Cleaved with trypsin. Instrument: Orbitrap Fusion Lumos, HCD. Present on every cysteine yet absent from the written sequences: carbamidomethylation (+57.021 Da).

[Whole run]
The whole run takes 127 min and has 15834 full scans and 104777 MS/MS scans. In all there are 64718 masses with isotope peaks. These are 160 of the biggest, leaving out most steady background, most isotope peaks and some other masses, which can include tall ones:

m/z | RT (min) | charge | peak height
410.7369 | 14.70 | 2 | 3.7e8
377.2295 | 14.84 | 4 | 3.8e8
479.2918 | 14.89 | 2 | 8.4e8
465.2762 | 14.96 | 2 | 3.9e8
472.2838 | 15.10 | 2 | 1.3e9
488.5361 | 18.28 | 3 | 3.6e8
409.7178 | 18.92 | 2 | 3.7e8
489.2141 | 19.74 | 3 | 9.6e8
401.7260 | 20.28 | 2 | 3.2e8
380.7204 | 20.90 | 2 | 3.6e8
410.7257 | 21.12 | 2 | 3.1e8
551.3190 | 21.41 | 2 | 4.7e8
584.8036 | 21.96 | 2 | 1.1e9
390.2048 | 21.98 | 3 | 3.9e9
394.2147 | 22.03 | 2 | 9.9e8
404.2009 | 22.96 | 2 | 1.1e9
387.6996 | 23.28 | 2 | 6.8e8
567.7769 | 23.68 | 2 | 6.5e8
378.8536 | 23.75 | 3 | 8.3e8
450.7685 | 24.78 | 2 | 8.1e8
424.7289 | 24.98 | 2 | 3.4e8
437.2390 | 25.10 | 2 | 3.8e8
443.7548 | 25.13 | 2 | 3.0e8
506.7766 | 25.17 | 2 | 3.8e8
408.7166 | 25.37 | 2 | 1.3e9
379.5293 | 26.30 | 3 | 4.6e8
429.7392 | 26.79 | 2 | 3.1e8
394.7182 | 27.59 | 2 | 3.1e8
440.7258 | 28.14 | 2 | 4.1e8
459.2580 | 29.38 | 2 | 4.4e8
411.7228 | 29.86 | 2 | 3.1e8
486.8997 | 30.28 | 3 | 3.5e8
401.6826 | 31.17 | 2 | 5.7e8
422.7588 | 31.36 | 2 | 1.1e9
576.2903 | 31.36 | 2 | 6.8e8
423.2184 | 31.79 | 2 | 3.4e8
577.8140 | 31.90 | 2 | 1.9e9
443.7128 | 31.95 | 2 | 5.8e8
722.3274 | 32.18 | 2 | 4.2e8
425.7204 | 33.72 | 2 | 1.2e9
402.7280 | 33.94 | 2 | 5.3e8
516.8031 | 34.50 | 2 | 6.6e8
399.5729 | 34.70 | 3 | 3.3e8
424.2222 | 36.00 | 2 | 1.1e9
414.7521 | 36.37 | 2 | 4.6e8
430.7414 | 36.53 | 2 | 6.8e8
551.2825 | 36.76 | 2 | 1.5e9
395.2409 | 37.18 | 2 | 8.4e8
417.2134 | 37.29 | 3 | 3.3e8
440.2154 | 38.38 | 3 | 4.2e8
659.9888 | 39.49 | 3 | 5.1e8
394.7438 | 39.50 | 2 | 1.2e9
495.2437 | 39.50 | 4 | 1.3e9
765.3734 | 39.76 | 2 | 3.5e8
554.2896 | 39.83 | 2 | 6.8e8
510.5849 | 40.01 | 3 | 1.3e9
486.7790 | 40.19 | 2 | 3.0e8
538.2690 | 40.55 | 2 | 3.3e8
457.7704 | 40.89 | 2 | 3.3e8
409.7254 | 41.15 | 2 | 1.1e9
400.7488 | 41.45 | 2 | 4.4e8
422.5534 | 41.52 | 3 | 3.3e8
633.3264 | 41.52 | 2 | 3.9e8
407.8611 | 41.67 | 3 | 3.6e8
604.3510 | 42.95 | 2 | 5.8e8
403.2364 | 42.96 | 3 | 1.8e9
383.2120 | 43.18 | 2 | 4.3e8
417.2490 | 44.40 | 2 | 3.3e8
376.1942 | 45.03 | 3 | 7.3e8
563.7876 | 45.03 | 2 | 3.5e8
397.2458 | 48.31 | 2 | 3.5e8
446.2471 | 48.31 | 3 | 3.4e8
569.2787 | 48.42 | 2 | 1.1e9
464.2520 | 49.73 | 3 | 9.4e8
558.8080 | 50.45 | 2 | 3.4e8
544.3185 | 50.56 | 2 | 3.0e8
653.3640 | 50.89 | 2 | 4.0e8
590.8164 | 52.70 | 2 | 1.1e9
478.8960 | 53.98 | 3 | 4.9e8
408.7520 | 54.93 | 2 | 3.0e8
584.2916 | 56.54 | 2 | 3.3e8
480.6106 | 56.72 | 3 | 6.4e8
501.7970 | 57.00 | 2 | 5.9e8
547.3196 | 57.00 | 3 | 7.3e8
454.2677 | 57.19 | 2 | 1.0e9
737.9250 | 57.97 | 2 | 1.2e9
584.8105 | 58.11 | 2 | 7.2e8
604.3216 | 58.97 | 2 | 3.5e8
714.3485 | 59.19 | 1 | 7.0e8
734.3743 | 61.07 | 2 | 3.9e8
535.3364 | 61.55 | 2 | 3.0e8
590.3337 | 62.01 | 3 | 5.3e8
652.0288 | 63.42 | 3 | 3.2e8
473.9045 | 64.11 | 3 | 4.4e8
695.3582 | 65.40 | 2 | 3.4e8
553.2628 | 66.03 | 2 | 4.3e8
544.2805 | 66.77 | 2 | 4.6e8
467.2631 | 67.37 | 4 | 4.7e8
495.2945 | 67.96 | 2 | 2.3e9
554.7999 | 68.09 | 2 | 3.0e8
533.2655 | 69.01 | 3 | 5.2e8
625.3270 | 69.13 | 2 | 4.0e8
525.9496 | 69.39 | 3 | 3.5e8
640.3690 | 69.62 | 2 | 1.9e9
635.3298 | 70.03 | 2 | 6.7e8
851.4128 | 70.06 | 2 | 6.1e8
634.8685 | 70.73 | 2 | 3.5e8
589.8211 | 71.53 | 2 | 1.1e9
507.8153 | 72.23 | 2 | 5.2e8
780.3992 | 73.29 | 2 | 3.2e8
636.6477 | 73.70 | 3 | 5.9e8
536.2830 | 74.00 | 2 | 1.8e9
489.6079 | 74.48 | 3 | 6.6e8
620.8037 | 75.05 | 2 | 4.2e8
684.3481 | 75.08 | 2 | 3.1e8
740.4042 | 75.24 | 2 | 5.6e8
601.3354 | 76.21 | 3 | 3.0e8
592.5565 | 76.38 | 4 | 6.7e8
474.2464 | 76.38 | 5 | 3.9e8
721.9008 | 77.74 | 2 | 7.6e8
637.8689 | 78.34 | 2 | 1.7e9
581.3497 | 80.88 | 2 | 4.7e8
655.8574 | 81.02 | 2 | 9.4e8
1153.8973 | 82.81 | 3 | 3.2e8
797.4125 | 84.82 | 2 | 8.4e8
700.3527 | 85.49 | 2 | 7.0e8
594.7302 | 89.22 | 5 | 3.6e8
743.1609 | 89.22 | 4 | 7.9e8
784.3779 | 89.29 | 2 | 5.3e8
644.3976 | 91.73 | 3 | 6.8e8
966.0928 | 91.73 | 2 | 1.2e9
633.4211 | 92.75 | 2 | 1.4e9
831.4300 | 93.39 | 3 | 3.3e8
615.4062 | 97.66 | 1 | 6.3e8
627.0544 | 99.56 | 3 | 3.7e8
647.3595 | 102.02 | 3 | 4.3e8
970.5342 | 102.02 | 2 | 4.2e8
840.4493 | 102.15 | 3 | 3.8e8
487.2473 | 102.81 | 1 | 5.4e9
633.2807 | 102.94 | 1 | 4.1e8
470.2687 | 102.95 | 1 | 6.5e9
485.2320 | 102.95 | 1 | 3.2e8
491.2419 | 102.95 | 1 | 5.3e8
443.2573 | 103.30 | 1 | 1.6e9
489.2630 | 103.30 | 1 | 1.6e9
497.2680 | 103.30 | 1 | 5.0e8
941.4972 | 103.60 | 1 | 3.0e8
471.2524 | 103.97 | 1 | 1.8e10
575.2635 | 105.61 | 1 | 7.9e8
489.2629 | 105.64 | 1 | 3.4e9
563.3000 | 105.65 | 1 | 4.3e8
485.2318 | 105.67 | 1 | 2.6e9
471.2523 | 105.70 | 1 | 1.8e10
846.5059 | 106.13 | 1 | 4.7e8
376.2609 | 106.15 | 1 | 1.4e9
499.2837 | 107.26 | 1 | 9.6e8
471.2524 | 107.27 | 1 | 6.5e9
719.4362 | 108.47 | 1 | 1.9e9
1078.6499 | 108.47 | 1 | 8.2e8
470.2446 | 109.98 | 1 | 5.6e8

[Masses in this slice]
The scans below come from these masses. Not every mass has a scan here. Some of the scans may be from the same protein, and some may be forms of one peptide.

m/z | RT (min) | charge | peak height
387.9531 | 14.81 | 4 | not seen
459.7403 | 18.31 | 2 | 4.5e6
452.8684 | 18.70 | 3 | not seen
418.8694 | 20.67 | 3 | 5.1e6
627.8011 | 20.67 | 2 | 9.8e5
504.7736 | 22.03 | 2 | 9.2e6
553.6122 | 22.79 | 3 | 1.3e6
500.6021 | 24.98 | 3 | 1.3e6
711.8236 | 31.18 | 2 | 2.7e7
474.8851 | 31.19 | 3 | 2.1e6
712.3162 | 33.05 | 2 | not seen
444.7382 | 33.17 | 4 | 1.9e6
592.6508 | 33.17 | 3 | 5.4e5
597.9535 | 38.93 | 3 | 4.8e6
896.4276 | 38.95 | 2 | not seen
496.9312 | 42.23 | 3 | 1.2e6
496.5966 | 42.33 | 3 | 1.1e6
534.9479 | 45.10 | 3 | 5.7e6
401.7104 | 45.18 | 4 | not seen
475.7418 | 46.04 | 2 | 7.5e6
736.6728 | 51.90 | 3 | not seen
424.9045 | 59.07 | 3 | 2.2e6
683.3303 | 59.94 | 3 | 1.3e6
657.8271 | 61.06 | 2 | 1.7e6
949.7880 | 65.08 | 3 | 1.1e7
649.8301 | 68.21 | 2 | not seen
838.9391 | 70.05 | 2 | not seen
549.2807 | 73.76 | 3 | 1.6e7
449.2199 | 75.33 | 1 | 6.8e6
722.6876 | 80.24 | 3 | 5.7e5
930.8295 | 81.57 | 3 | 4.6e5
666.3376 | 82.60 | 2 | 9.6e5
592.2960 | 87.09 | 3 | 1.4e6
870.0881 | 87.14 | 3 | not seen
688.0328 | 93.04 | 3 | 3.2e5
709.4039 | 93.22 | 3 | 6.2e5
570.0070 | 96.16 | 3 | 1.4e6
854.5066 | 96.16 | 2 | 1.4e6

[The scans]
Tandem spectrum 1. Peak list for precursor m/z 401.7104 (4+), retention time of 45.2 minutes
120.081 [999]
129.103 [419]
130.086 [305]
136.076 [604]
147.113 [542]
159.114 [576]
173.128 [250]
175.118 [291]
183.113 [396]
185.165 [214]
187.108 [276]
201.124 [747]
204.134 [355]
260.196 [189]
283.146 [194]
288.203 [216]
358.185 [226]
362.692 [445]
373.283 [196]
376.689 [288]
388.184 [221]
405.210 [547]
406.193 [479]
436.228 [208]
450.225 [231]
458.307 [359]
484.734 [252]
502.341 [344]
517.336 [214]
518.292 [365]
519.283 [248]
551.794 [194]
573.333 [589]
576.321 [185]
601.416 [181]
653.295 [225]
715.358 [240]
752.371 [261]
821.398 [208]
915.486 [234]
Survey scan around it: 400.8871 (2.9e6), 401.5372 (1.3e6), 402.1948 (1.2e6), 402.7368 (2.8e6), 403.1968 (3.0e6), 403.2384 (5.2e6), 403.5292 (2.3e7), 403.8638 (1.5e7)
Candidates:
* KDHSGQVFSVISN(deam)GK: 65%
* KDHSGQVFSVISNGK via the M+1 peak: 20%
Fragment matches under the best match: 120.081 is imm F, 129.103 is y1-H2O, 130.086 is y1-NH3, 147.113 is y1, 187.108 is y2-NH3, 204.134 is y2, 376.689 is b7++, 388.184 is y4-H2O, 406.193 is y4, 450.225 is b8++, 484.734 is b9-H2O++, 519.283 is y5, 653.295 is b6, 752.371 is b7

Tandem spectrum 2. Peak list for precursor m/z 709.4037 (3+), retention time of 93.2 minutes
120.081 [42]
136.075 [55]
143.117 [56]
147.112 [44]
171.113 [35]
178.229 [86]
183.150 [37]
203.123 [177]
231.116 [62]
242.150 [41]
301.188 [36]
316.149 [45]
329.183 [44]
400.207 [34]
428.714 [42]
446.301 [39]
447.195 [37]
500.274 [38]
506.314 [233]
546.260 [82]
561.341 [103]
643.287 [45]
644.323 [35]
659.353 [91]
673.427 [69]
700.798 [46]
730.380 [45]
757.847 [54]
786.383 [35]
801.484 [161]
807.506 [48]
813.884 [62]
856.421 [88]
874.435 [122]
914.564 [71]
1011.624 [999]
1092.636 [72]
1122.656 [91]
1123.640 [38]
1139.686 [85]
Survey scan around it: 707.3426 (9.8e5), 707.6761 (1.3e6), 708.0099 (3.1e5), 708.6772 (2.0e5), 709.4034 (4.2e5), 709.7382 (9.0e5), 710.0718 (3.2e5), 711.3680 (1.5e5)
Candidates:
* MVSDLIASGIQPLQNLSVLK: 99%
Fragment matches: 143.117 is internal GI-CO, 147.112 is y1, 171.113 is internal GI, 203.123 is a2, 231.116 is b2, 242.150 is internal IQ, 316.149 is internal SDL, 329.183 is internal IASG, 446.301 is y4, 506.314 is y9++, 546.260 is b5, 561.341 is y10-H2O++, 659.353 is b6, 673.427 is y6, 730.380 is b7, 801.484 is y7, 856.421 is b9-H2O, 874.435 is b9, 914.564 is y8, 1011.624 is y9, 1122.656 is y10-NH3, 1139.686 is y10

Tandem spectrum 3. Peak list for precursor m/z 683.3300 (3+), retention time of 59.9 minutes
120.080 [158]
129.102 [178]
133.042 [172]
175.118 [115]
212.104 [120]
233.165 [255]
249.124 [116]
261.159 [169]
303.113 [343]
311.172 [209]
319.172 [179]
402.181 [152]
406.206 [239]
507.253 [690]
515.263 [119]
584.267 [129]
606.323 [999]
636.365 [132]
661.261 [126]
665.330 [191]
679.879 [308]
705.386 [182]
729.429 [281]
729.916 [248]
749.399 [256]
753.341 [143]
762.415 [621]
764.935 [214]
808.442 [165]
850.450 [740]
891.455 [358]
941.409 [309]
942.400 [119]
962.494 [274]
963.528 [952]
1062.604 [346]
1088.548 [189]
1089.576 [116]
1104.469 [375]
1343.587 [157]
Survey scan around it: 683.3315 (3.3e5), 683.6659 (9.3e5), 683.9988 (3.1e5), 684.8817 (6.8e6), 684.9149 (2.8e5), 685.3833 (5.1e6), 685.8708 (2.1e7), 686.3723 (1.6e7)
Candidates:
* GDSGGPLVCGSVAEGVVTSGSR: 90%
Fragment matches: 133.042 is imm C(cam), 175.118 is y1, 212.104 is internal GGP, 319.172 is y3, 406.206 is y4, 507.253 is y5, 584.267 is b7, 606.323 is y6, 665.330 is b8-H2O, 705.386 is y7, 762.415 is y8, 891.455 is y9, 962.494 is y10, 1343.587 is b15
Probable co-eluting peptide: AACVLTTQTLMR (2+, m/z 682.86): 303.113 is b3, 402.181 is b4, 515.263 is b5, 749.399 is y6, 850.450 is y7, 963.528 is y8, 1062.604 is y9

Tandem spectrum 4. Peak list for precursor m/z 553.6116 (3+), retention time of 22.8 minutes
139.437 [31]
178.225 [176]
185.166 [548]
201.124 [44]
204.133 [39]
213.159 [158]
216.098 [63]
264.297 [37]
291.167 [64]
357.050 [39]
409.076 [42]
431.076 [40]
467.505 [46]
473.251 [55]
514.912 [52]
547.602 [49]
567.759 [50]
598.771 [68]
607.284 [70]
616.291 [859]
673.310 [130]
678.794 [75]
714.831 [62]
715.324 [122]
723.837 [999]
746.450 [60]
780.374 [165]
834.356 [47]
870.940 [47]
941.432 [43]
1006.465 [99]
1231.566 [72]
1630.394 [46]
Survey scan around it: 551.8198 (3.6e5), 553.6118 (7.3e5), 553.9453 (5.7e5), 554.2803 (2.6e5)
Candidates:
* VITNPQGHYDKDSGK: 99%
Fragment matches: 185.166 is a2, 204.133 is y2, 213.159 is b2, 216.098 is internal TN, 291.167 is y3, 547.602 is p-H2O+++, 567.759 is y10++, 607.284 is y11-H2O++, 616.291 is y11++, 673.310 is y12++, 714.831 is y13-H2O++, 715.324 is y13-NH3++, 723.837 is y13++, 780.374 is y14++, 1006.465 is y9, 1231.566 is y11

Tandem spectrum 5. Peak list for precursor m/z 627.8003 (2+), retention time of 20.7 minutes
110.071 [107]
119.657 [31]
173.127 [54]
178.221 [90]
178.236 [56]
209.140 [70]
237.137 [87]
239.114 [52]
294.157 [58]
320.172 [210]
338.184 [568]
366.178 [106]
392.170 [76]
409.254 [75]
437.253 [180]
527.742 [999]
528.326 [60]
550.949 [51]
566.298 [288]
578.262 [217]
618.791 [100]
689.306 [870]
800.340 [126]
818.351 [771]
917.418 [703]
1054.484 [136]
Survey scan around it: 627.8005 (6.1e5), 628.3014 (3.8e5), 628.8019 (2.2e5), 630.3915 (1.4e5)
Candidates:
* VTHVEPAECGR: 99%
Fragment matches: 110.071 is imm H, 173.127 is a2, 209.140 is internal HV-CO, 237.137 is internal HV, 239.114 is internal TH, 320.172 is b3-H2O, 338.184 is b3, 366.178 is internal HVE, 392.170 is y3, 437.253 is b4, 527.742 is y9++, 566.298 is b5, 578.262 is y10++, 618.791 is p-H2O++, 689.306 is y6, 800.340 is y7-H2O, 818.351 is y7, 917.418 is y8, 1054.484 is y9

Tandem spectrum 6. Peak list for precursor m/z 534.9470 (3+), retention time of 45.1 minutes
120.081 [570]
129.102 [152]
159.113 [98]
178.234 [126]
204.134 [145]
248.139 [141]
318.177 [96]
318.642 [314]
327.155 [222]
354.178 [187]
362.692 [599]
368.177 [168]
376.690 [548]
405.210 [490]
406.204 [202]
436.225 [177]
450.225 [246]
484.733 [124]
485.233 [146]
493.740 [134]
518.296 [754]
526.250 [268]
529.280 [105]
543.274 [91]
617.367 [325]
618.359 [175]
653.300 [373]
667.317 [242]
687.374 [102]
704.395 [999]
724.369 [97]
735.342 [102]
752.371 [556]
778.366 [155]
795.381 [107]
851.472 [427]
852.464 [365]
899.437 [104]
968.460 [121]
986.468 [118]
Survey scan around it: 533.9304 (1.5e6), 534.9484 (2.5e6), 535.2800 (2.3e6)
Candidates:
* KDHSGQVFSVISNGK: 99%
Fragment matches: 120.081 is imm F, 129.102 is y1-H2O, 204.134 is y2, 318.177 is y3, 318.642 is b6-NH3++, 327.155 is b6++, 368.177 is b7-NH3++, 376.690 is b7++, 405.210 is y4, 450.225 is b8++, 484.733 is b9-H2O++, 485.233 is b9-NH3++, 493.740 is b9++, 518.296 is y5, 529.280 is p-NH3+++, 543.274 is b10++, 617.367 is y6, 653.300 is b6, 687.374 is y7-NH3, 704.395 is y7, 735.342 is b7-NH3, 752.371 is b7, 851.472 is y8, 899.437 is b8, 968.460 is b9-H2O, 986.468 is b9

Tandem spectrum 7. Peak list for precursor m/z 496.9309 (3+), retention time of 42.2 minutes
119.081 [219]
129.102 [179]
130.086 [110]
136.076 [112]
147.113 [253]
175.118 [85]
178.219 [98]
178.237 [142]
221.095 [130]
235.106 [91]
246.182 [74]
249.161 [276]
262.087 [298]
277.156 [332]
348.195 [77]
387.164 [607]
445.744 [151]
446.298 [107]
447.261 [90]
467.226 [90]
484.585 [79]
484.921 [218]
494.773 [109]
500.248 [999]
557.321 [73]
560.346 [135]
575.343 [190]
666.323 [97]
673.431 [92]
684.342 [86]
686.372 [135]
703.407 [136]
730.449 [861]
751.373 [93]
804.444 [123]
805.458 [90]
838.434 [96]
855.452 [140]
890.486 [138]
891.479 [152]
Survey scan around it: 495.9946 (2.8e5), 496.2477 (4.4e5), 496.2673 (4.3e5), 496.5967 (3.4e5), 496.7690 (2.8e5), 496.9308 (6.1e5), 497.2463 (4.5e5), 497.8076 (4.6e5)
Candidates:
* RDDIPSTQESLVK via the M+1 peak: 99%
Fragment matches: 129.102 is y1-H2O, 130.086 is y1-NH3, 147.113 is y1, 246.182 is y2, 387.164 is b3, 446.298 is y4, 494.773 is y9++, 500.248 is b4, 557.321 is y5-H2O, 575.343 is y5, 666.323 is b6-H2O, 684.342 is b6, 686.372 is y6-NH3, 703.407 is y6, 804.444 is y7, 891.479 is y8

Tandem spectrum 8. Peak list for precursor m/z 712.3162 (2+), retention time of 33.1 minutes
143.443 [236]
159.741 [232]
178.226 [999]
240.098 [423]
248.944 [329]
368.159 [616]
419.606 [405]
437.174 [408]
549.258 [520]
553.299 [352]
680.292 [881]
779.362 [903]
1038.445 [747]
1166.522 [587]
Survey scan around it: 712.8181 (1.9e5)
Candidates:
* EQQCVVMAEN(deam)SK: 80%
Fragment matches: 240.098 is b2-H2O, 368.159 is b3-H2O, 549.258 is y5, 680.292 is y6, 779.362 is y7, 1166.522 is y10

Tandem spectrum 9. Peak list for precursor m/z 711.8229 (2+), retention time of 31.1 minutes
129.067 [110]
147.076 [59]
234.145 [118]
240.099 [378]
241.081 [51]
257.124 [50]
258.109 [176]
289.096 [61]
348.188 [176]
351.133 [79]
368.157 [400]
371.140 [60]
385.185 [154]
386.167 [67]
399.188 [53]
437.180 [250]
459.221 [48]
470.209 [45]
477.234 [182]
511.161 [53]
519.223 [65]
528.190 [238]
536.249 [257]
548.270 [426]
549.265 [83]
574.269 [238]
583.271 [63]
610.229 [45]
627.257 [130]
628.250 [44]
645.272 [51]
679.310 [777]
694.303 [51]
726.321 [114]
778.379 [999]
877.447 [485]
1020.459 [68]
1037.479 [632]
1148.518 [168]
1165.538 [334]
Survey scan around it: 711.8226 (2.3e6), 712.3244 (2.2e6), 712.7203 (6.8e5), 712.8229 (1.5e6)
Candidates:
* EQQCVVMAENSK: 99%
Fragment matches: 234.145 is y2, 240.099 is b2-H2O, 241.081 is b2-NH3, 257.124 is internal QQ, 258.109 is b2, 289.096 is internal QC, 348.188 is y3, 368.157 is b3-H2O, 386.167 is b3, 459.221 is y4-H2O, 477.234 is y4, 528.190 is b4-H2O, 548.270 is y5, 574.269 is y10-H2O++, 583.271 is y10++, 627.257 is b5-H2O, 645.272 is b5, 679.310 is y6, 726.321 is b6-H2O, 778.379 is y7, 877.447 is y8, 1020.459 is y9-NH3, 1037.479 is y9, 1148.518 is y10-NH3, 1165.538 is y10

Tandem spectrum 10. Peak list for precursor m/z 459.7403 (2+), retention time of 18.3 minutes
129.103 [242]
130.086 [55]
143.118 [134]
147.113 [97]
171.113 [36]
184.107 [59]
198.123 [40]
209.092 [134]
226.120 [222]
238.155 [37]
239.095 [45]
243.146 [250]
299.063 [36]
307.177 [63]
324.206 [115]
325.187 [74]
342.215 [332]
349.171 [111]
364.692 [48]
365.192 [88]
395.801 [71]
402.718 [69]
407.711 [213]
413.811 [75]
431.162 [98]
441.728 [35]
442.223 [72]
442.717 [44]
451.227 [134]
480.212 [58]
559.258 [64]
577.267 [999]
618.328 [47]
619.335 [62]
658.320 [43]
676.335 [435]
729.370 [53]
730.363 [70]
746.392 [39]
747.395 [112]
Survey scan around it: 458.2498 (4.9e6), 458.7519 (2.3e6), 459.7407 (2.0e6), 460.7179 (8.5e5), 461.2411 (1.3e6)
Candidates:
* NKVPMSDK: 99%
Fragment matches: 129.103 is y1-H2O, 130.086 is y1-NH3, 147.113 is y1, 226.120 is b2-NH3, 243.146 is b2, 324.206 is b3-H2O, 325.187 is b3-NH3, 342.215 is b3, 349.171 is y3, 402.718 is y7++, 431.162 is internal PMSD, 451.227 is p-NH3++, 480.212 is y4, 559.258 is y5-H2O, 577.267 is y5, 658.320 is y6-H2O, 676.335 is y6

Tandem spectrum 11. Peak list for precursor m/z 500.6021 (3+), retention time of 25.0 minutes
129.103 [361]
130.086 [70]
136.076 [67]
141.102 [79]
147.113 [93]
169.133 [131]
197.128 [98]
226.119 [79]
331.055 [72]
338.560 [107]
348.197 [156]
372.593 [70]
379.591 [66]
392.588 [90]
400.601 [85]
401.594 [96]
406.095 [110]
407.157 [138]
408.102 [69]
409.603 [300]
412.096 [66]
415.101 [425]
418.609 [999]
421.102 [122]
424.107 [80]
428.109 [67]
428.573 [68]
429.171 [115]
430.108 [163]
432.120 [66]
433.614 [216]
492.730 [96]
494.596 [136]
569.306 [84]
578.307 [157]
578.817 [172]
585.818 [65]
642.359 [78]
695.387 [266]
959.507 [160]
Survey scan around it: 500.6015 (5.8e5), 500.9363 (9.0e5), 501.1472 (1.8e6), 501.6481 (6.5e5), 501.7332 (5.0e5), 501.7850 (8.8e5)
Candidates:
* TDKPVYTPHQSVK: 90%
Fragment matches: 129.103 is y1-H2O, 130.086 is y1-NH3, 136.076 is imm Y, 147.113 is y1, 348.197 is y6++, 428.573 is y11+++, 494.596 is p-H2O+++, 569.306 is y10-H2O++, 578.307 is y10++, 642.359 is y11++, 695.387 is y6, 959.507 is y8

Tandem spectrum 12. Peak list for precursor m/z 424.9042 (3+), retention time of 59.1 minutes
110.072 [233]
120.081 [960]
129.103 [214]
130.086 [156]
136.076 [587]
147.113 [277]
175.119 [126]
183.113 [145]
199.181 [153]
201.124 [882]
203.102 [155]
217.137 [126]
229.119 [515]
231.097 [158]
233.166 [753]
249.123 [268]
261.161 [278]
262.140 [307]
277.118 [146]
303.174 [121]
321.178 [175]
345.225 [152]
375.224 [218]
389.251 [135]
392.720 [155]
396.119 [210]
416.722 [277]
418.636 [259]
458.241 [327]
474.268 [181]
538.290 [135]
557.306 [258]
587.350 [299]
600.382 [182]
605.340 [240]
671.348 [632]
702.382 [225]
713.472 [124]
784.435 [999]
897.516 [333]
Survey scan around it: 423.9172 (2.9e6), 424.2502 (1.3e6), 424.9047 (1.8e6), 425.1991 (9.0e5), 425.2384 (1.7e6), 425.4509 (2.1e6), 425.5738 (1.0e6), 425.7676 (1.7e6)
Candidates:
* VEFLLNVHSSK: 99%
Fragment matches: 110.072 is imm H, 120.081 is imm F, 129.103 is y1-H2O, 130.086 is y1-NH3, 147.113 is y1, 201.124 is a2, 229.119 is b2, 233.166 is internal FL-CO, 249.123 is internal EF-CO, 261.161 is internal FL, 277.118 is internal EF, 321.178 is y3, 392.720 is y7++, 458.241 is y4, 557.306 is y5, 671.348 is y6, 784.435 is y7, 897.516 is y8

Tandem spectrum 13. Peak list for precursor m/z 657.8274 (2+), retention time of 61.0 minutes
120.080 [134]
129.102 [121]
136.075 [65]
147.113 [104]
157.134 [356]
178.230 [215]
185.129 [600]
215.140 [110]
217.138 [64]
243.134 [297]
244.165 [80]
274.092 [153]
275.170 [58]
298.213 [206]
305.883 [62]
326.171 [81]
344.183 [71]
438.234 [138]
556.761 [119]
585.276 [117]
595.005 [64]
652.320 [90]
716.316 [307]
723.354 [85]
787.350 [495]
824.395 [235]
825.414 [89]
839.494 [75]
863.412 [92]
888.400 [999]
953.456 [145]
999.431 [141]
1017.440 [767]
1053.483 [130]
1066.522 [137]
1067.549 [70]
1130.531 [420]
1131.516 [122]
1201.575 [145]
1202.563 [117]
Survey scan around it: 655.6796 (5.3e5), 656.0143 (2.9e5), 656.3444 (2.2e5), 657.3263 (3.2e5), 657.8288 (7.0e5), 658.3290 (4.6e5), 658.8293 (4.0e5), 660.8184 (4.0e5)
Candidates:
* LALETAMM(ox)YGAK: 90%
* LALETAM(ox)MYGAK: 5%
Fragment matches under the best match: 129.102 is y1-H2O, 136.075 is imm Y, 147.113 is y1, 157.134 is a2, 185.129 is b2, 215.140 is internal LE-CO, 243.134 is internal LE, 275.170 is y3, 298.213 is b3, 326.171 is internal LET-H2O, 344.183 is internal LET, 438.234 is y4, 556.761 is y10-H2O++, 585.276 is y5, 716.316 is y6, 723.354 is y7-CH4SO, 787.350 is y7, 824.395 is y8-CH4SO, 888.400 is y8, 999.431 is y9-H2O, 1017.440 is y9, 1066.522 is y10-CH4SO, 1130.531 is y10, 1201.575 is y11

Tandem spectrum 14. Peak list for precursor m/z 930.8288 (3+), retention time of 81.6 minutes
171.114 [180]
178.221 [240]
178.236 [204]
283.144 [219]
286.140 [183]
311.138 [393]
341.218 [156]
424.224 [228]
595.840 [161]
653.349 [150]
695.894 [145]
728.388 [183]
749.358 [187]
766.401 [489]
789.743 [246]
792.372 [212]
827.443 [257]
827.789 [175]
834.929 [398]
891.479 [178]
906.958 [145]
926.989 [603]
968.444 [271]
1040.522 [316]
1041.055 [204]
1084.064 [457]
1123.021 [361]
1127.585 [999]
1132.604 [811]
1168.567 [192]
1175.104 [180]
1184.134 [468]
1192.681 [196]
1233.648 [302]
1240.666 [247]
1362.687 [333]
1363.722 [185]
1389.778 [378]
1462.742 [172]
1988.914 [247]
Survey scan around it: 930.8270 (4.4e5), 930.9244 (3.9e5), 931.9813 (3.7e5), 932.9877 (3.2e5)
Candidates:
* YFLLSSQVALHPEYREDLAALQAR: 90%
Fragment matches: 171.114 is internal VA, 283.144 is a2, 311.138 is b2, 424.224 is b3, 653.349 is y11++, 766.401 is y13++, 827.443 is y22+++, 834.929 is y14++, 891.479 is y15++, 926.989 is y16++, 1084.064 is y19++, 1127.585 is y20++, 1175.104 is y21-H2O++, 1184.134 is y21++, 1240.666 is y22++
Probable co-eluting peptide: LDGLVETPTGYIESLPR (2+, m/z 930.50): 286.140 is b3, 728.388 is b7, 1132.604 is y10, 1233.648 is y11, 1362.687 is y12

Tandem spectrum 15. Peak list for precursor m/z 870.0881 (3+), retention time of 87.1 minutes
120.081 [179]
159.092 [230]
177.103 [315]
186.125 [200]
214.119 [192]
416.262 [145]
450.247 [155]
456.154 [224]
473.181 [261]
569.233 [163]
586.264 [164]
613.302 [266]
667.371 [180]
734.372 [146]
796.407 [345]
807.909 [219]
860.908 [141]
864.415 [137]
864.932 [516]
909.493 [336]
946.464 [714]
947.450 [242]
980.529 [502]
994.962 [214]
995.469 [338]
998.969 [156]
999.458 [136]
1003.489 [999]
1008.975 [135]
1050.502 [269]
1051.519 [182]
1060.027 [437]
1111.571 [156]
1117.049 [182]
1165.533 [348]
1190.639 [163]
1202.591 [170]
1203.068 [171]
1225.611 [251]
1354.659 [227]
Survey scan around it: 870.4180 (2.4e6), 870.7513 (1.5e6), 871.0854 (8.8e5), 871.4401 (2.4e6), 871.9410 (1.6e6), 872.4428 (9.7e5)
Candidates:
* GFGNNLNYNFLENMALENHGLAR: 99%
Fragment matches: 120.081 is imm F, 177.103 is a2, 416.262 is y4, 473.181 is b5-NH3, 586.264 is b6-NH3, 667.371 is y6, 734.372 is y13++, 796.407 is y7, 807.909 is y14++, 864.415 is p-NH3+++, 864.932 is y15++, 909.493 is y8, 946.464 is y16++, 980.529 is y9, 994.962 is y17-NH3++, 995.469 is y17-NH3++ isotope, 1003.489 is y17++, 1051.519 is y18-NH3++, 1060.027 is y18++, 1111.571 is y10, 1117.049 is y19++, 1202.591 is y21++, 1225.611 is y11, 1354.659 is y12

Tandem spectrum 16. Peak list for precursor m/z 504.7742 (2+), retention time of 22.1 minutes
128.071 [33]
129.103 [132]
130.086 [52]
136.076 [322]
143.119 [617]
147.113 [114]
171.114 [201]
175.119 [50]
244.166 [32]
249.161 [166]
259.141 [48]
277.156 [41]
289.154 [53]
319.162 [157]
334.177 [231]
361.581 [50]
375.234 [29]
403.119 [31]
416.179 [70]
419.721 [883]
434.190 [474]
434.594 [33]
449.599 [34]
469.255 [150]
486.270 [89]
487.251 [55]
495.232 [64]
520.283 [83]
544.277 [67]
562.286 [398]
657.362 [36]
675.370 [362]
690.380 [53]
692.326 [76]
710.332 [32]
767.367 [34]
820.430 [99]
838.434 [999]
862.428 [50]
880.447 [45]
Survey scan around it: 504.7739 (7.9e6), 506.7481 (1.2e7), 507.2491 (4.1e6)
Candidates:
* AVYIKN(deam)GDK: 99%
Fragment matches: 129.103 is y1-H2O, 130.086 is y1-NH3, 136.076 is imm Y, 143.119 is a2, 147.113 is y1, 171.114 is b2, 249.161 is internal YI-CO, 277.156 is internal YI, 319.162 is y3, 334.177 is b3, 416.179 is y4-H2O, 419.721 is y7++, 434.190 is y4, 469.255 is y8++, 544.277 is y5-H2O, 562.286 is y5, 657.362 is y6-H2O, 675.370 is y6, 690.380 is b6, 820.430 is y7-H2O, 838.434 is y7, 862.428 is b8

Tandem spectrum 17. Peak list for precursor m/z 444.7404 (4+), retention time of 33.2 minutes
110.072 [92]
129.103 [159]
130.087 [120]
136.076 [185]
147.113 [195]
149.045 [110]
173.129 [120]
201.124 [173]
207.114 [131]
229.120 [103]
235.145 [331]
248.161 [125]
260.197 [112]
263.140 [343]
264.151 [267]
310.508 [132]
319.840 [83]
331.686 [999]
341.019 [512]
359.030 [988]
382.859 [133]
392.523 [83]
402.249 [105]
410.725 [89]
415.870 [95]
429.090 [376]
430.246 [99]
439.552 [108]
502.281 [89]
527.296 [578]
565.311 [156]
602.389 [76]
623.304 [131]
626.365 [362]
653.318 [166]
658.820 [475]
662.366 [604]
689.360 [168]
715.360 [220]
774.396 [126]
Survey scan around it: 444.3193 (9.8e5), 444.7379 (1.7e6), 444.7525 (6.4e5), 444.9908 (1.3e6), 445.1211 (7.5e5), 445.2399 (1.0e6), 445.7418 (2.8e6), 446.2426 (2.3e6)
Candidates:
* HRVQELGHGCAALVTK: 99%
Fragment matches: 110.072 is imm H, 129.103 is y1-H2O, 130.087 is y1-NH3, 147.113 is y1, 248.161 is y2, 319.840 is b8+++, 410.725 is b7++, 415.870 is b11+++, 439.552 is b12+++, 602.389 is y6, 623.304 is b11++, 658.820 is b12++, 715.360 is b13++

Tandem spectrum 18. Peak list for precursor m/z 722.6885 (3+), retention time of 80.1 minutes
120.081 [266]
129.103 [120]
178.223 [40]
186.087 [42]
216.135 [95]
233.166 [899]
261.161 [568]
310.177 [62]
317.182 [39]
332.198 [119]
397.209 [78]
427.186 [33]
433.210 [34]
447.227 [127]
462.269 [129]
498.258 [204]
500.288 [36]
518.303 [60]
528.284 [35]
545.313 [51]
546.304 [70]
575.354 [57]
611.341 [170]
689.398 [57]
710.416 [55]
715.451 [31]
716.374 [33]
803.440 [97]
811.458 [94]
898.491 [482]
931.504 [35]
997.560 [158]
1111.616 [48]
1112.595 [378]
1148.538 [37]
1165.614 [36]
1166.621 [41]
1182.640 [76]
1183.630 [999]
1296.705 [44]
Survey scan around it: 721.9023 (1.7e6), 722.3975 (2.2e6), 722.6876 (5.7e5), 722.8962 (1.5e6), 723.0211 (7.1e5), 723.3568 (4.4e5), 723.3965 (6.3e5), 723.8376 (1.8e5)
Candidates:
* GTGIFHFWSDSQNNLSVTR: 90%
Fragment matches: 120.081 is imm F, 462.269 is y4, 575.354 is y5, 689.398 is y6, 803.440 is y7, 931.504 is y8

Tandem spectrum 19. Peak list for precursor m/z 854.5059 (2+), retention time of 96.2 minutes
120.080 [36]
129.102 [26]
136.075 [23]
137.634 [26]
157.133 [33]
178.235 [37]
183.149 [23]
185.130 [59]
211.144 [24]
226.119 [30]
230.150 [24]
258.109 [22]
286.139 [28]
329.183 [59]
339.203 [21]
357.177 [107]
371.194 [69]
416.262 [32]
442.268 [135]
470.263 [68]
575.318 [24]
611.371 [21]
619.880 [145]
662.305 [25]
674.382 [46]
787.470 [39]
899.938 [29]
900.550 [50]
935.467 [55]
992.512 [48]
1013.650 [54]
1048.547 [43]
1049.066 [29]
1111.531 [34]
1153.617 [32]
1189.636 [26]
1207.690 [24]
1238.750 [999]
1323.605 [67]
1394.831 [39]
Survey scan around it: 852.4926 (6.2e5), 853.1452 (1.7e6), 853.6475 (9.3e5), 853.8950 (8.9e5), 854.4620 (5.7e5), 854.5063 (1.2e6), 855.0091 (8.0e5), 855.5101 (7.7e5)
Candidates:
* IAEGVPQLLIVLTADR: 99%
Fragment matches: 157.133 is a2, 185.130 is b2, 226.119 is internal PQ, 258.109 is internal AEG, 286.139 is internal EGV, 339.203 is internal PQL, 357.177 is internal AEGV, 371.194 is b4, 442.268 is y8-NH3++, 470.263 is b5, 575.318 is y5, 611.371 is y11-NH3++, 619.880 is y11++, 674.382 is y6, 787.470 is y7, 900.550 is y8, 1238.750 is y11, 1394.831 is y13

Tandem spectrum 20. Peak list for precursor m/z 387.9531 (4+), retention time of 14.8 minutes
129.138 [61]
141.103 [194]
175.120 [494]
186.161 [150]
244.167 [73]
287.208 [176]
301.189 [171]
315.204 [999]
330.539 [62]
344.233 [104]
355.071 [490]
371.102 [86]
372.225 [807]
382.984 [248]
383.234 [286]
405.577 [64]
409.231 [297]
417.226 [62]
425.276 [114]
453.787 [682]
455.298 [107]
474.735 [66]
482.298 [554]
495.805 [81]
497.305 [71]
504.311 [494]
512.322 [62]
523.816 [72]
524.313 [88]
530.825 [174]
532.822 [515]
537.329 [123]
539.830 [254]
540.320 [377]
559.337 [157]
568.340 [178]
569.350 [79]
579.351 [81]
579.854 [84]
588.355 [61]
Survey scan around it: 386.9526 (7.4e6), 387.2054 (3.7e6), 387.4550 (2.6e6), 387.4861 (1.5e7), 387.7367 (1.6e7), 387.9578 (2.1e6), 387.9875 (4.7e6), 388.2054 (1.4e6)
Candidates: none found

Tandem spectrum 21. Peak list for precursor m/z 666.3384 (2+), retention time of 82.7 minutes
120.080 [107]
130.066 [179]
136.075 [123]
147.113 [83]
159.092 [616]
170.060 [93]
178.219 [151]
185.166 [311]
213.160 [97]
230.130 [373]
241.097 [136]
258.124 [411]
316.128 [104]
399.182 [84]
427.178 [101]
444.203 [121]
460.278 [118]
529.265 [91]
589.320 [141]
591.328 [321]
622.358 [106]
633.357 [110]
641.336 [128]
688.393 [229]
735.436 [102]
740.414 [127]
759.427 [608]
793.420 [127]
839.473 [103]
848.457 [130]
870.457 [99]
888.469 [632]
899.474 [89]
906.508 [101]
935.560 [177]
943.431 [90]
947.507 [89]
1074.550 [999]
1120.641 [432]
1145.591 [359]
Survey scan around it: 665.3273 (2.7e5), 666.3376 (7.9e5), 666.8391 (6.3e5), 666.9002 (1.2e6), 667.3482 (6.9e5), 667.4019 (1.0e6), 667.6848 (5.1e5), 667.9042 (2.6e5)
Candidates:
* WAWEAVEALEK: 99%
Fragment matches: 147.113 is y1, 159.092 is imm W, 230.130 is a2, 258.124 is b2, 316.128 is internal WE, 444.203 is b3, 460.278 is y4, 529.265 is y9-NH3++, 589.320 is y5, 688.393 is y6, 759.427 is y7, 870.457 is y8-H2O, 888.469 is y8, 943.431 is b8, 1074.550 is y9, 1145.591 is y10
Probable co-eluting peptide: LVGQSIIAYLQK (2+, m/z 666.90): 213.160 is b2, 622.358 is y5, 735.436 is y6, 935.560 is y8, 1120.641 is y10

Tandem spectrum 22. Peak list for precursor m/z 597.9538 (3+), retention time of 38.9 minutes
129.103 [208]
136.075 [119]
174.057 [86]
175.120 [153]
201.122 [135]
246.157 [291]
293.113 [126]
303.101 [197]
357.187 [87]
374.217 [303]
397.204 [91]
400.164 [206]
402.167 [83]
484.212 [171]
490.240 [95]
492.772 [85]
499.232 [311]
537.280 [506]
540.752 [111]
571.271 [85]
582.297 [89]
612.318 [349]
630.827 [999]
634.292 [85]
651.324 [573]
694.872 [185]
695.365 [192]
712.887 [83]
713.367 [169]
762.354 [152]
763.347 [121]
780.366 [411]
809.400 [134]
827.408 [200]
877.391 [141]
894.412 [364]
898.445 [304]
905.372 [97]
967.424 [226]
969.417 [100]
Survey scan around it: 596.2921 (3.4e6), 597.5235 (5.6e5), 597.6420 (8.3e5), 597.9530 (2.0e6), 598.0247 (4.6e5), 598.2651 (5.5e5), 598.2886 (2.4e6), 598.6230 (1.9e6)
Candidates:
* FDHVITNANENYQAR: 99%
Fragment matches: 136.075 is imm Y, 175.120 is y1, 246.157 is y2, 357.187 is b6++, 374.217 is y3, 400.164 is b3, 499.232 is b4, 537.280 is y4, 571.271 is b10++, 612.318 is b5, 634.292 is y5-NH3, 651.324 is y5, 713.367 is b6, 762.354 is y6-H2O, 763.347 is y6-NH3, 780.366 is y6, 809.400 is b7-H2O, 827.408 is b7, 877.391 is y7-NH3, 894.412 is y7, 898.445 is b8

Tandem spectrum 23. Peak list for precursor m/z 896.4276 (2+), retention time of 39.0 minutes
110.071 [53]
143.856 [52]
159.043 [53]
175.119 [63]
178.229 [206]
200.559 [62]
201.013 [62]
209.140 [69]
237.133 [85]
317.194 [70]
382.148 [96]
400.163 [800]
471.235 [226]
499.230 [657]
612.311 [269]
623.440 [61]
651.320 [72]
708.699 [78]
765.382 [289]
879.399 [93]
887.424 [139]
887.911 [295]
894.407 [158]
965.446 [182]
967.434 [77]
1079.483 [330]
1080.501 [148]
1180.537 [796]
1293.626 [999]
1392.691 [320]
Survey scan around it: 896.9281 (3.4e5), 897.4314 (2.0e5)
The same neutral mass as scan 22, in a different charge state and at about the same time. Recurring here: that scan's b3, b4, b5, y1, y5 and y7.
Candidates:
* FDHVITNANENYQAR: 99%
Fragment matches: 110.071 is imm H, 175.119 is y1, 209.140 is internal HV-CO, 237.133 is internal HV, 382.148 is b3-H2O, 400.163 is b3, 471.235 is a4, 499.230 is b4, 612.311 is b5, 651.320 is y5, 765.382 is y13++, 887.424 is p-H2O++, 887.911 is p-NH3++, 894.407 is y7, 965.446 is y8, 1079.483 is y9, 1180.537 is y10, 1293.626 is y11, 1392.691 is y12

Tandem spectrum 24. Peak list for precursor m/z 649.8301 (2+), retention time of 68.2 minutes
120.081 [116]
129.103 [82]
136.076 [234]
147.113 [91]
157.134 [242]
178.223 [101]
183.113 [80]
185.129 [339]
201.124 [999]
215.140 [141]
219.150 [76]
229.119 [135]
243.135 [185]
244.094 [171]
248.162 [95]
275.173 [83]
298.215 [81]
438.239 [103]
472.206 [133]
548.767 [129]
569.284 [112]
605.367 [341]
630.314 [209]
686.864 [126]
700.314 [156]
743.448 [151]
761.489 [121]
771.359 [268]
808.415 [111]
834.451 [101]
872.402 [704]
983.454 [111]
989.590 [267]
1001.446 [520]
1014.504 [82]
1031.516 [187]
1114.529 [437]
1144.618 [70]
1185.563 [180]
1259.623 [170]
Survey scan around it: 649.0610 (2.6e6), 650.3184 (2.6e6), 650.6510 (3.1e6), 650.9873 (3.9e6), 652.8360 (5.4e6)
Against scan 13, this peptide measures about 15.99 Da lighter. Shared peaks include that scan's b2, b3, y1, y3 and y4. Moved by the same mass: scan 13's y5 to 569.284, y6 to 700.314, y7 to 771.359, y8 to 872.402, y9 to 1001.446.
Candidates:
* LALETAMMYGAK: 99%
Fragment matches: 129.103 is y1-H2O, 136.076 is imm Y, 147.113 is y1, 157.134 is a2, 185.129 is b2, 201.124 is y2-NH3, 215.140 is internal LE-CO, 243.135 is internal LE, 275.173 is y3, 298.215 is b3, 438.239 is y4, 548.767 is y10-H2O++, 569.284 is y5, 700.314 is y6, 771.359 is y7, 872.402 is y8, 1001.446 is y9, 1114.529 is y10, 1185.563 is y11

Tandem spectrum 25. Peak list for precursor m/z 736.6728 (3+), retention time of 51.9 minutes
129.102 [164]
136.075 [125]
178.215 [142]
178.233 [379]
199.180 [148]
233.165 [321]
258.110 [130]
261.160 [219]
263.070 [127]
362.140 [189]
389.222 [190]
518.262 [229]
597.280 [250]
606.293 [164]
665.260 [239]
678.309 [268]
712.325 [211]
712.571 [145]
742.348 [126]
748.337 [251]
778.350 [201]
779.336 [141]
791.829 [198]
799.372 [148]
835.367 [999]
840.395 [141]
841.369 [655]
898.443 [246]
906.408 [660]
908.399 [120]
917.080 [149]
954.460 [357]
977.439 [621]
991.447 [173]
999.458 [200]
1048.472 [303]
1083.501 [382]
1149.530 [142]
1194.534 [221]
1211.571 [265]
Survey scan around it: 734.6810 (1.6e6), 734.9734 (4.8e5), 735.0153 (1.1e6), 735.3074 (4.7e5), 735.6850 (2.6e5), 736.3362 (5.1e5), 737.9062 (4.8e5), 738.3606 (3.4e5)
Candidates:
* GPHTYSVGVCTAAAGLDEGGCK via the M+1 peak: 90%
Fragment matches: 129.102 is y1-H2O, 136.075 is imm Y, 665.260 is y6, 742.348 is b7, 778.350 is y7, 799.372 is b8, 835.367 is y8, 898.443 is b9, 906.408 is y9, 977.439 is y10, 1048.472 is y11, 1149.530 is y12

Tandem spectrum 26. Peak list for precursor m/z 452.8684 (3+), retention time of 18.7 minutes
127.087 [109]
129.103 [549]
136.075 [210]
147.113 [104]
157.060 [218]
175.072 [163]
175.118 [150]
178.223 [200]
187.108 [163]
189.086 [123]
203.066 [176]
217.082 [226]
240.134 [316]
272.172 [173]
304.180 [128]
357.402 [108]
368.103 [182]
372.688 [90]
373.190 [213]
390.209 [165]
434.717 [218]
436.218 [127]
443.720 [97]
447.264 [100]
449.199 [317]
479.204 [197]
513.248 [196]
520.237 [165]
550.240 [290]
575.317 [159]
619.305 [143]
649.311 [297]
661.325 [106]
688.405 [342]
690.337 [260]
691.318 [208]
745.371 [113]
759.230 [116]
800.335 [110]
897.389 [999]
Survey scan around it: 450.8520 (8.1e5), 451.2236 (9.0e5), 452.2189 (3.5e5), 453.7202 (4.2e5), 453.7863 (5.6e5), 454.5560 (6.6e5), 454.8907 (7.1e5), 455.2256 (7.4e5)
Candidates:
* SDEKPSYCNTR: 99%
Fragment matches: 136.075 is imm Y, 175.072 is a2, 175.118 is y1, 203.066 is b2, 390.209 is y3, 449.199 is y7++, 513.248 is y8++, 550.240 is y4, 800.335 is y6, 897.389 is y7

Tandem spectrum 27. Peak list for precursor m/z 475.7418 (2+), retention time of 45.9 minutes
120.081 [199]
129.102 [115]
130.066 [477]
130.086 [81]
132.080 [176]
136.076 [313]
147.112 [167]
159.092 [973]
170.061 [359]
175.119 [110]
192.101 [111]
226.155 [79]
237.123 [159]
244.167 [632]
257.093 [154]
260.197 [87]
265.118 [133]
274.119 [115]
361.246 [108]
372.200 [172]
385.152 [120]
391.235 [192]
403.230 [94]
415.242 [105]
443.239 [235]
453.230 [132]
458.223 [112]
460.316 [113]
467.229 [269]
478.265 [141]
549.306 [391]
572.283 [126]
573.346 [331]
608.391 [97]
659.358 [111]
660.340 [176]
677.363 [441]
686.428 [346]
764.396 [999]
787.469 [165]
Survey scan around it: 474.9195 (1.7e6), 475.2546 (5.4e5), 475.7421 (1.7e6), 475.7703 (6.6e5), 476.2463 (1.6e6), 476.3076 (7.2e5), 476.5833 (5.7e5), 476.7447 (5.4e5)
Candidates:
* WSQASFPK: 99%
Fragment matches: 120.081 is imm F, 129.102 is y1-H2O, 130.086 is y1-NH3, 147.112 is y1, 159.092 is imm W, 226.155 is y2-H2O, 244.167 is y2, 274.119 is b2, 385.152 is b3-NH3, 391.235 is y3, 467.229 is p-NH3++, 478.265 is y4, 549.306 is y5, 659.358 is y6-H2O, 660.340 is y6-NH3, 677.363 is y6, 764.396 is y7
Probable co-eluting peptide: RTNAENEFVTIK (3+, m/z 474.59): 260.197 is y2, 361.246 is y3, 372.200 is b3, 443.239 is b4, 460.316 is y4, 572.283 is b5

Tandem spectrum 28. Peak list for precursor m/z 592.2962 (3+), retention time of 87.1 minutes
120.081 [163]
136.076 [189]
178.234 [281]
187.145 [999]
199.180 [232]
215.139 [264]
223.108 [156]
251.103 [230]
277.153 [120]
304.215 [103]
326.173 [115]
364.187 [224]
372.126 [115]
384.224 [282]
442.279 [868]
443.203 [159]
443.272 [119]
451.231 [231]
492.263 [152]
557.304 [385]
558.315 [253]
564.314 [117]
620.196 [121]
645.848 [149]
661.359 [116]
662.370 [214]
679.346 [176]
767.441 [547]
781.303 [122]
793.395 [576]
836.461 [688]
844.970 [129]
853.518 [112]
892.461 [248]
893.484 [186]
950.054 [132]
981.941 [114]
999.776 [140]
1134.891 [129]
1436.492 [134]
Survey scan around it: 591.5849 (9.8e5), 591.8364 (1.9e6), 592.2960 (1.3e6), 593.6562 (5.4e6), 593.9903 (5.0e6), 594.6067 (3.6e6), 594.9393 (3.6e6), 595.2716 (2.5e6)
Candidates:
* EEMVYELNPLDPLGR: 90%
Fragment matches: 136.076 is imm Y, 326.173 is internal PLD, 372.126 is b3-H2O, 384.224 is y7++, 442.279 is y4, 557.304 is y5, 767.441 is y7, 781.303 is b6

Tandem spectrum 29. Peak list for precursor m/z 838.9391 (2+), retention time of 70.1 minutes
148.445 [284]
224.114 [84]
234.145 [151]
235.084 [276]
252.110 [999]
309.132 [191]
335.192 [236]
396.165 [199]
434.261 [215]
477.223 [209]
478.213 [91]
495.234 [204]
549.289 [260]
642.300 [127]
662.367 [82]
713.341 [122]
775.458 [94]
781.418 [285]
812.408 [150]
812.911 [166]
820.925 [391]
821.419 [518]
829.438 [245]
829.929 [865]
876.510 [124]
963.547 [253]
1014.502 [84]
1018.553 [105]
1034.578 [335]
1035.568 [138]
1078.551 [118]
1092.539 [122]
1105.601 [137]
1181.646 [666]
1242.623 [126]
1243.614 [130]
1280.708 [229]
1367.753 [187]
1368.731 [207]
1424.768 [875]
Candidates:
* NHGSVFASTIIDVTSK via the M+1 peak: 99%
Fragment matches: 224.114 is a2, 234.145 is y2, 235.084 is b2-NH3, 252.110 is b2, 309.132 is b3, 335.192 is y3, 396.165 is b4, 434.261 is y4, 477.223 is b5-H2O, 478.213 is b5-NH3, 495.234 is b5, 549.289 is y5, 642.300 is b6, 662.367 is y6, 713.341 is b7, 775.458 is y7, 781.418 is y15++, 829.438 is p-H2O++, 829.929 is p-NH3++, 876.510 is y8, 963.547 is y9, 1014.502 is b10, 1034.578 is y10, 1181.646 is y11, 1242.623 is b12, 1280.708 is y12, 1367.753 is y13, 1424.768 is y14

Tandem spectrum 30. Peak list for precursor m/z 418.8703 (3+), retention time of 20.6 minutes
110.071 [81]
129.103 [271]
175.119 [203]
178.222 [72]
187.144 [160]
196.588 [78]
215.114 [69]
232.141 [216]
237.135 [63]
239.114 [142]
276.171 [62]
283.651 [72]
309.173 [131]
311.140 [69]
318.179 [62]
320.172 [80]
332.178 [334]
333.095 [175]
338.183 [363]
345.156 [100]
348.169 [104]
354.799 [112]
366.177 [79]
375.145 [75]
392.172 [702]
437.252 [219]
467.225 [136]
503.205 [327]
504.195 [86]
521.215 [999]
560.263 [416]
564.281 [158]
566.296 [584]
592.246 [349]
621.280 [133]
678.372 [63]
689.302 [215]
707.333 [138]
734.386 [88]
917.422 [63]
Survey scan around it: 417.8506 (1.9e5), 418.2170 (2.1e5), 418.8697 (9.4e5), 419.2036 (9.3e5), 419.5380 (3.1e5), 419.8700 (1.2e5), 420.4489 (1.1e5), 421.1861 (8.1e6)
Same neutral mass as scan 5, in a different charge state and at about the same time. The peaks in common include scan 5's b3, b4, b5, y3, y6 and y8.
Candidates:
* VTHVEPAECGR: 99%
Fragment matches: 110.071 is imm H, 175.119 is y1, 196.588 is y3++, 215.114 is y2-NH3, 232.141 is y2, 237.135 is internal HV, 239.114 is internal TH, 283.651 is b5++, 320.172 is b3-H2O, 332.178 is b6++, 338.183 is b3, 345.156 is y6++, 348.169 is internal HVE-H2O, 366.177 is internal HVE, 375.145 is y3-NH3, 392.172 is y3, 437.252 is b4, 467.225 is internal THVE, 503.205 is y4-H2O, 521.215 is y4, 566.296 is b5, 592.246 is y5, 689.302 is y6, 734.386 is b7, 917.422 is y8

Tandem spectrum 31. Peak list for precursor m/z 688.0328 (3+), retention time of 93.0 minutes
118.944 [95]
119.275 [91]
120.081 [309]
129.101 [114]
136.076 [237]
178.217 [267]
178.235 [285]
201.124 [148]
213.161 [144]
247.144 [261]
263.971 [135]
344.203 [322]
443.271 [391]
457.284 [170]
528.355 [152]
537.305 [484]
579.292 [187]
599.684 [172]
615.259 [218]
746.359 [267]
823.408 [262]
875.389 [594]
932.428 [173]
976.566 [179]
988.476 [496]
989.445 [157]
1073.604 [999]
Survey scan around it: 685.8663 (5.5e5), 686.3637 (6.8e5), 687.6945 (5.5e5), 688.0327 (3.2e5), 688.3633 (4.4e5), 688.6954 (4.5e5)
Candidates:
* HGYTSSLELPDNILNFIK via the M+1 peak: 60%
Fragment matches: 120.081 is imm F, 129.101 is y1-H2O, 136.076 is imm Y, 201.124 is internal SL, 537.305 is y9++, 615.259 is b6-H2O, 746.359 is b7, 875.389 is b8, 988.476 is b9, 1073.604 is y9

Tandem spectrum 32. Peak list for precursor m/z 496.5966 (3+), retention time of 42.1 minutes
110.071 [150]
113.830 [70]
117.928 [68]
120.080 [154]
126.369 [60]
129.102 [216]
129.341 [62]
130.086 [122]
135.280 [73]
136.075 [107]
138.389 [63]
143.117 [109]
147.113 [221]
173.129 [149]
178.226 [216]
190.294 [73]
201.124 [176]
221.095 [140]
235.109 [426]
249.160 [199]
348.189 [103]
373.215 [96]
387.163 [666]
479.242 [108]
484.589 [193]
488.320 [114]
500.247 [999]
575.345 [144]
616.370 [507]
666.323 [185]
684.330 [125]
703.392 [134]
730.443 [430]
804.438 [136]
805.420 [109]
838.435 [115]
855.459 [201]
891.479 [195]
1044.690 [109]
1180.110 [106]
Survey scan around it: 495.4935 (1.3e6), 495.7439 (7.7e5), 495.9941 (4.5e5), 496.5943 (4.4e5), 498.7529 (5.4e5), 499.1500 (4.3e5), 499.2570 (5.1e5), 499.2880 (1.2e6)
Candidates:
* RDDIPSTQESLVK: 99%
Fragment matches: 129.102 is y1-H2O, 130.086 is y1-NH3, 147.113 is y1, 387.163 is b3, 500.247 is b4, 575.345 is y5, 666.323 is b6-H2O, 684.330 is b6, 703.392 is y6, 804.438 is y7, 891.479 is y8

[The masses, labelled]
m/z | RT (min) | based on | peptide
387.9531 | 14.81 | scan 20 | unknown
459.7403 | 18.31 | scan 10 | NKVPMSDK
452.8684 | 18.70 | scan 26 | SDEKPSYCNTR
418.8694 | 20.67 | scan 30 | VTHVEPAECGR
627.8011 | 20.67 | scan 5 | VTHVEPAECGR
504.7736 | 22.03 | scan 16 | AVYIKN(deam)GDK
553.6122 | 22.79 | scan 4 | VITNPQGHYDKDSGK
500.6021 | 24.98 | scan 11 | TDKPVYTPHQSVK
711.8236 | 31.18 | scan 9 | EQQCVVMAENSK
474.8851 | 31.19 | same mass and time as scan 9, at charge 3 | EQQCVVMAENSK
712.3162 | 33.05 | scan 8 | EQQCVVMAEN(deam)SK (uncertain)
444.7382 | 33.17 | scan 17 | HRVQELGHGCAALVTK
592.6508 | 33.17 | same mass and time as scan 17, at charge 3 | HRVQELGHGCAALVTK
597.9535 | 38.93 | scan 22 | FDHVITNANENYQAR
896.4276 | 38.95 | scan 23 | FDHVITNANENYQAR
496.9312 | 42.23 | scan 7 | RDDIPSTQESLVK via the M+1 peak
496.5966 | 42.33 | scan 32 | RDDIPSTQESLVK
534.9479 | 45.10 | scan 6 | KDHSGQVFSVISNGK
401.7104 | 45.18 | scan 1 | KDHSGQVFSVISN(deam)GK (uncertain)
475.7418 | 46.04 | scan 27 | WSQASFPK
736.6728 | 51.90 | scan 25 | GPHTYSVGVCTAAAGLDEGGCK via the M+1 peak
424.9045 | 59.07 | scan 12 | VEFLLNVHSSK
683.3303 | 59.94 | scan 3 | GDSGGPLVCGSVAEGVVTSGSR
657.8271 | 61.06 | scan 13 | LALETAMM(ox)YGAK (site uncertain)
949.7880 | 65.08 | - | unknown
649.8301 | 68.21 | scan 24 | LALETAMMYGAK
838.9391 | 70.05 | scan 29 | NHGSVFASTIIDVTSK via the M+1 peak
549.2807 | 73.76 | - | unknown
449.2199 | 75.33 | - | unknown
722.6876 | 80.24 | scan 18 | GTGIFHFWSDSQNNLSVTR
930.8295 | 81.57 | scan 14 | YFLLSSQVALHPEYREDLAALQAR
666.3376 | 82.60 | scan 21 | WAWEAVEALEK
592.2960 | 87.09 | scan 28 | EEMVYELNPLDPLGR
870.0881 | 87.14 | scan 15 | GFGNNLNYNFLENMALENHGLAR
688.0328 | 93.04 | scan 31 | HGYTSSLELPDNILNFIK via the M+1 peak (uncertain)
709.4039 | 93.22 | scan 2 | MVSDLIASGIQPLQNLSVLK
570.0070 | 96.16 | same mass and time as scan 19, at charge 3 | IAEGVPQLLIVLTADR
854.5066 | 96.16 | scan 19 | IAEGVPQLLIVLTADR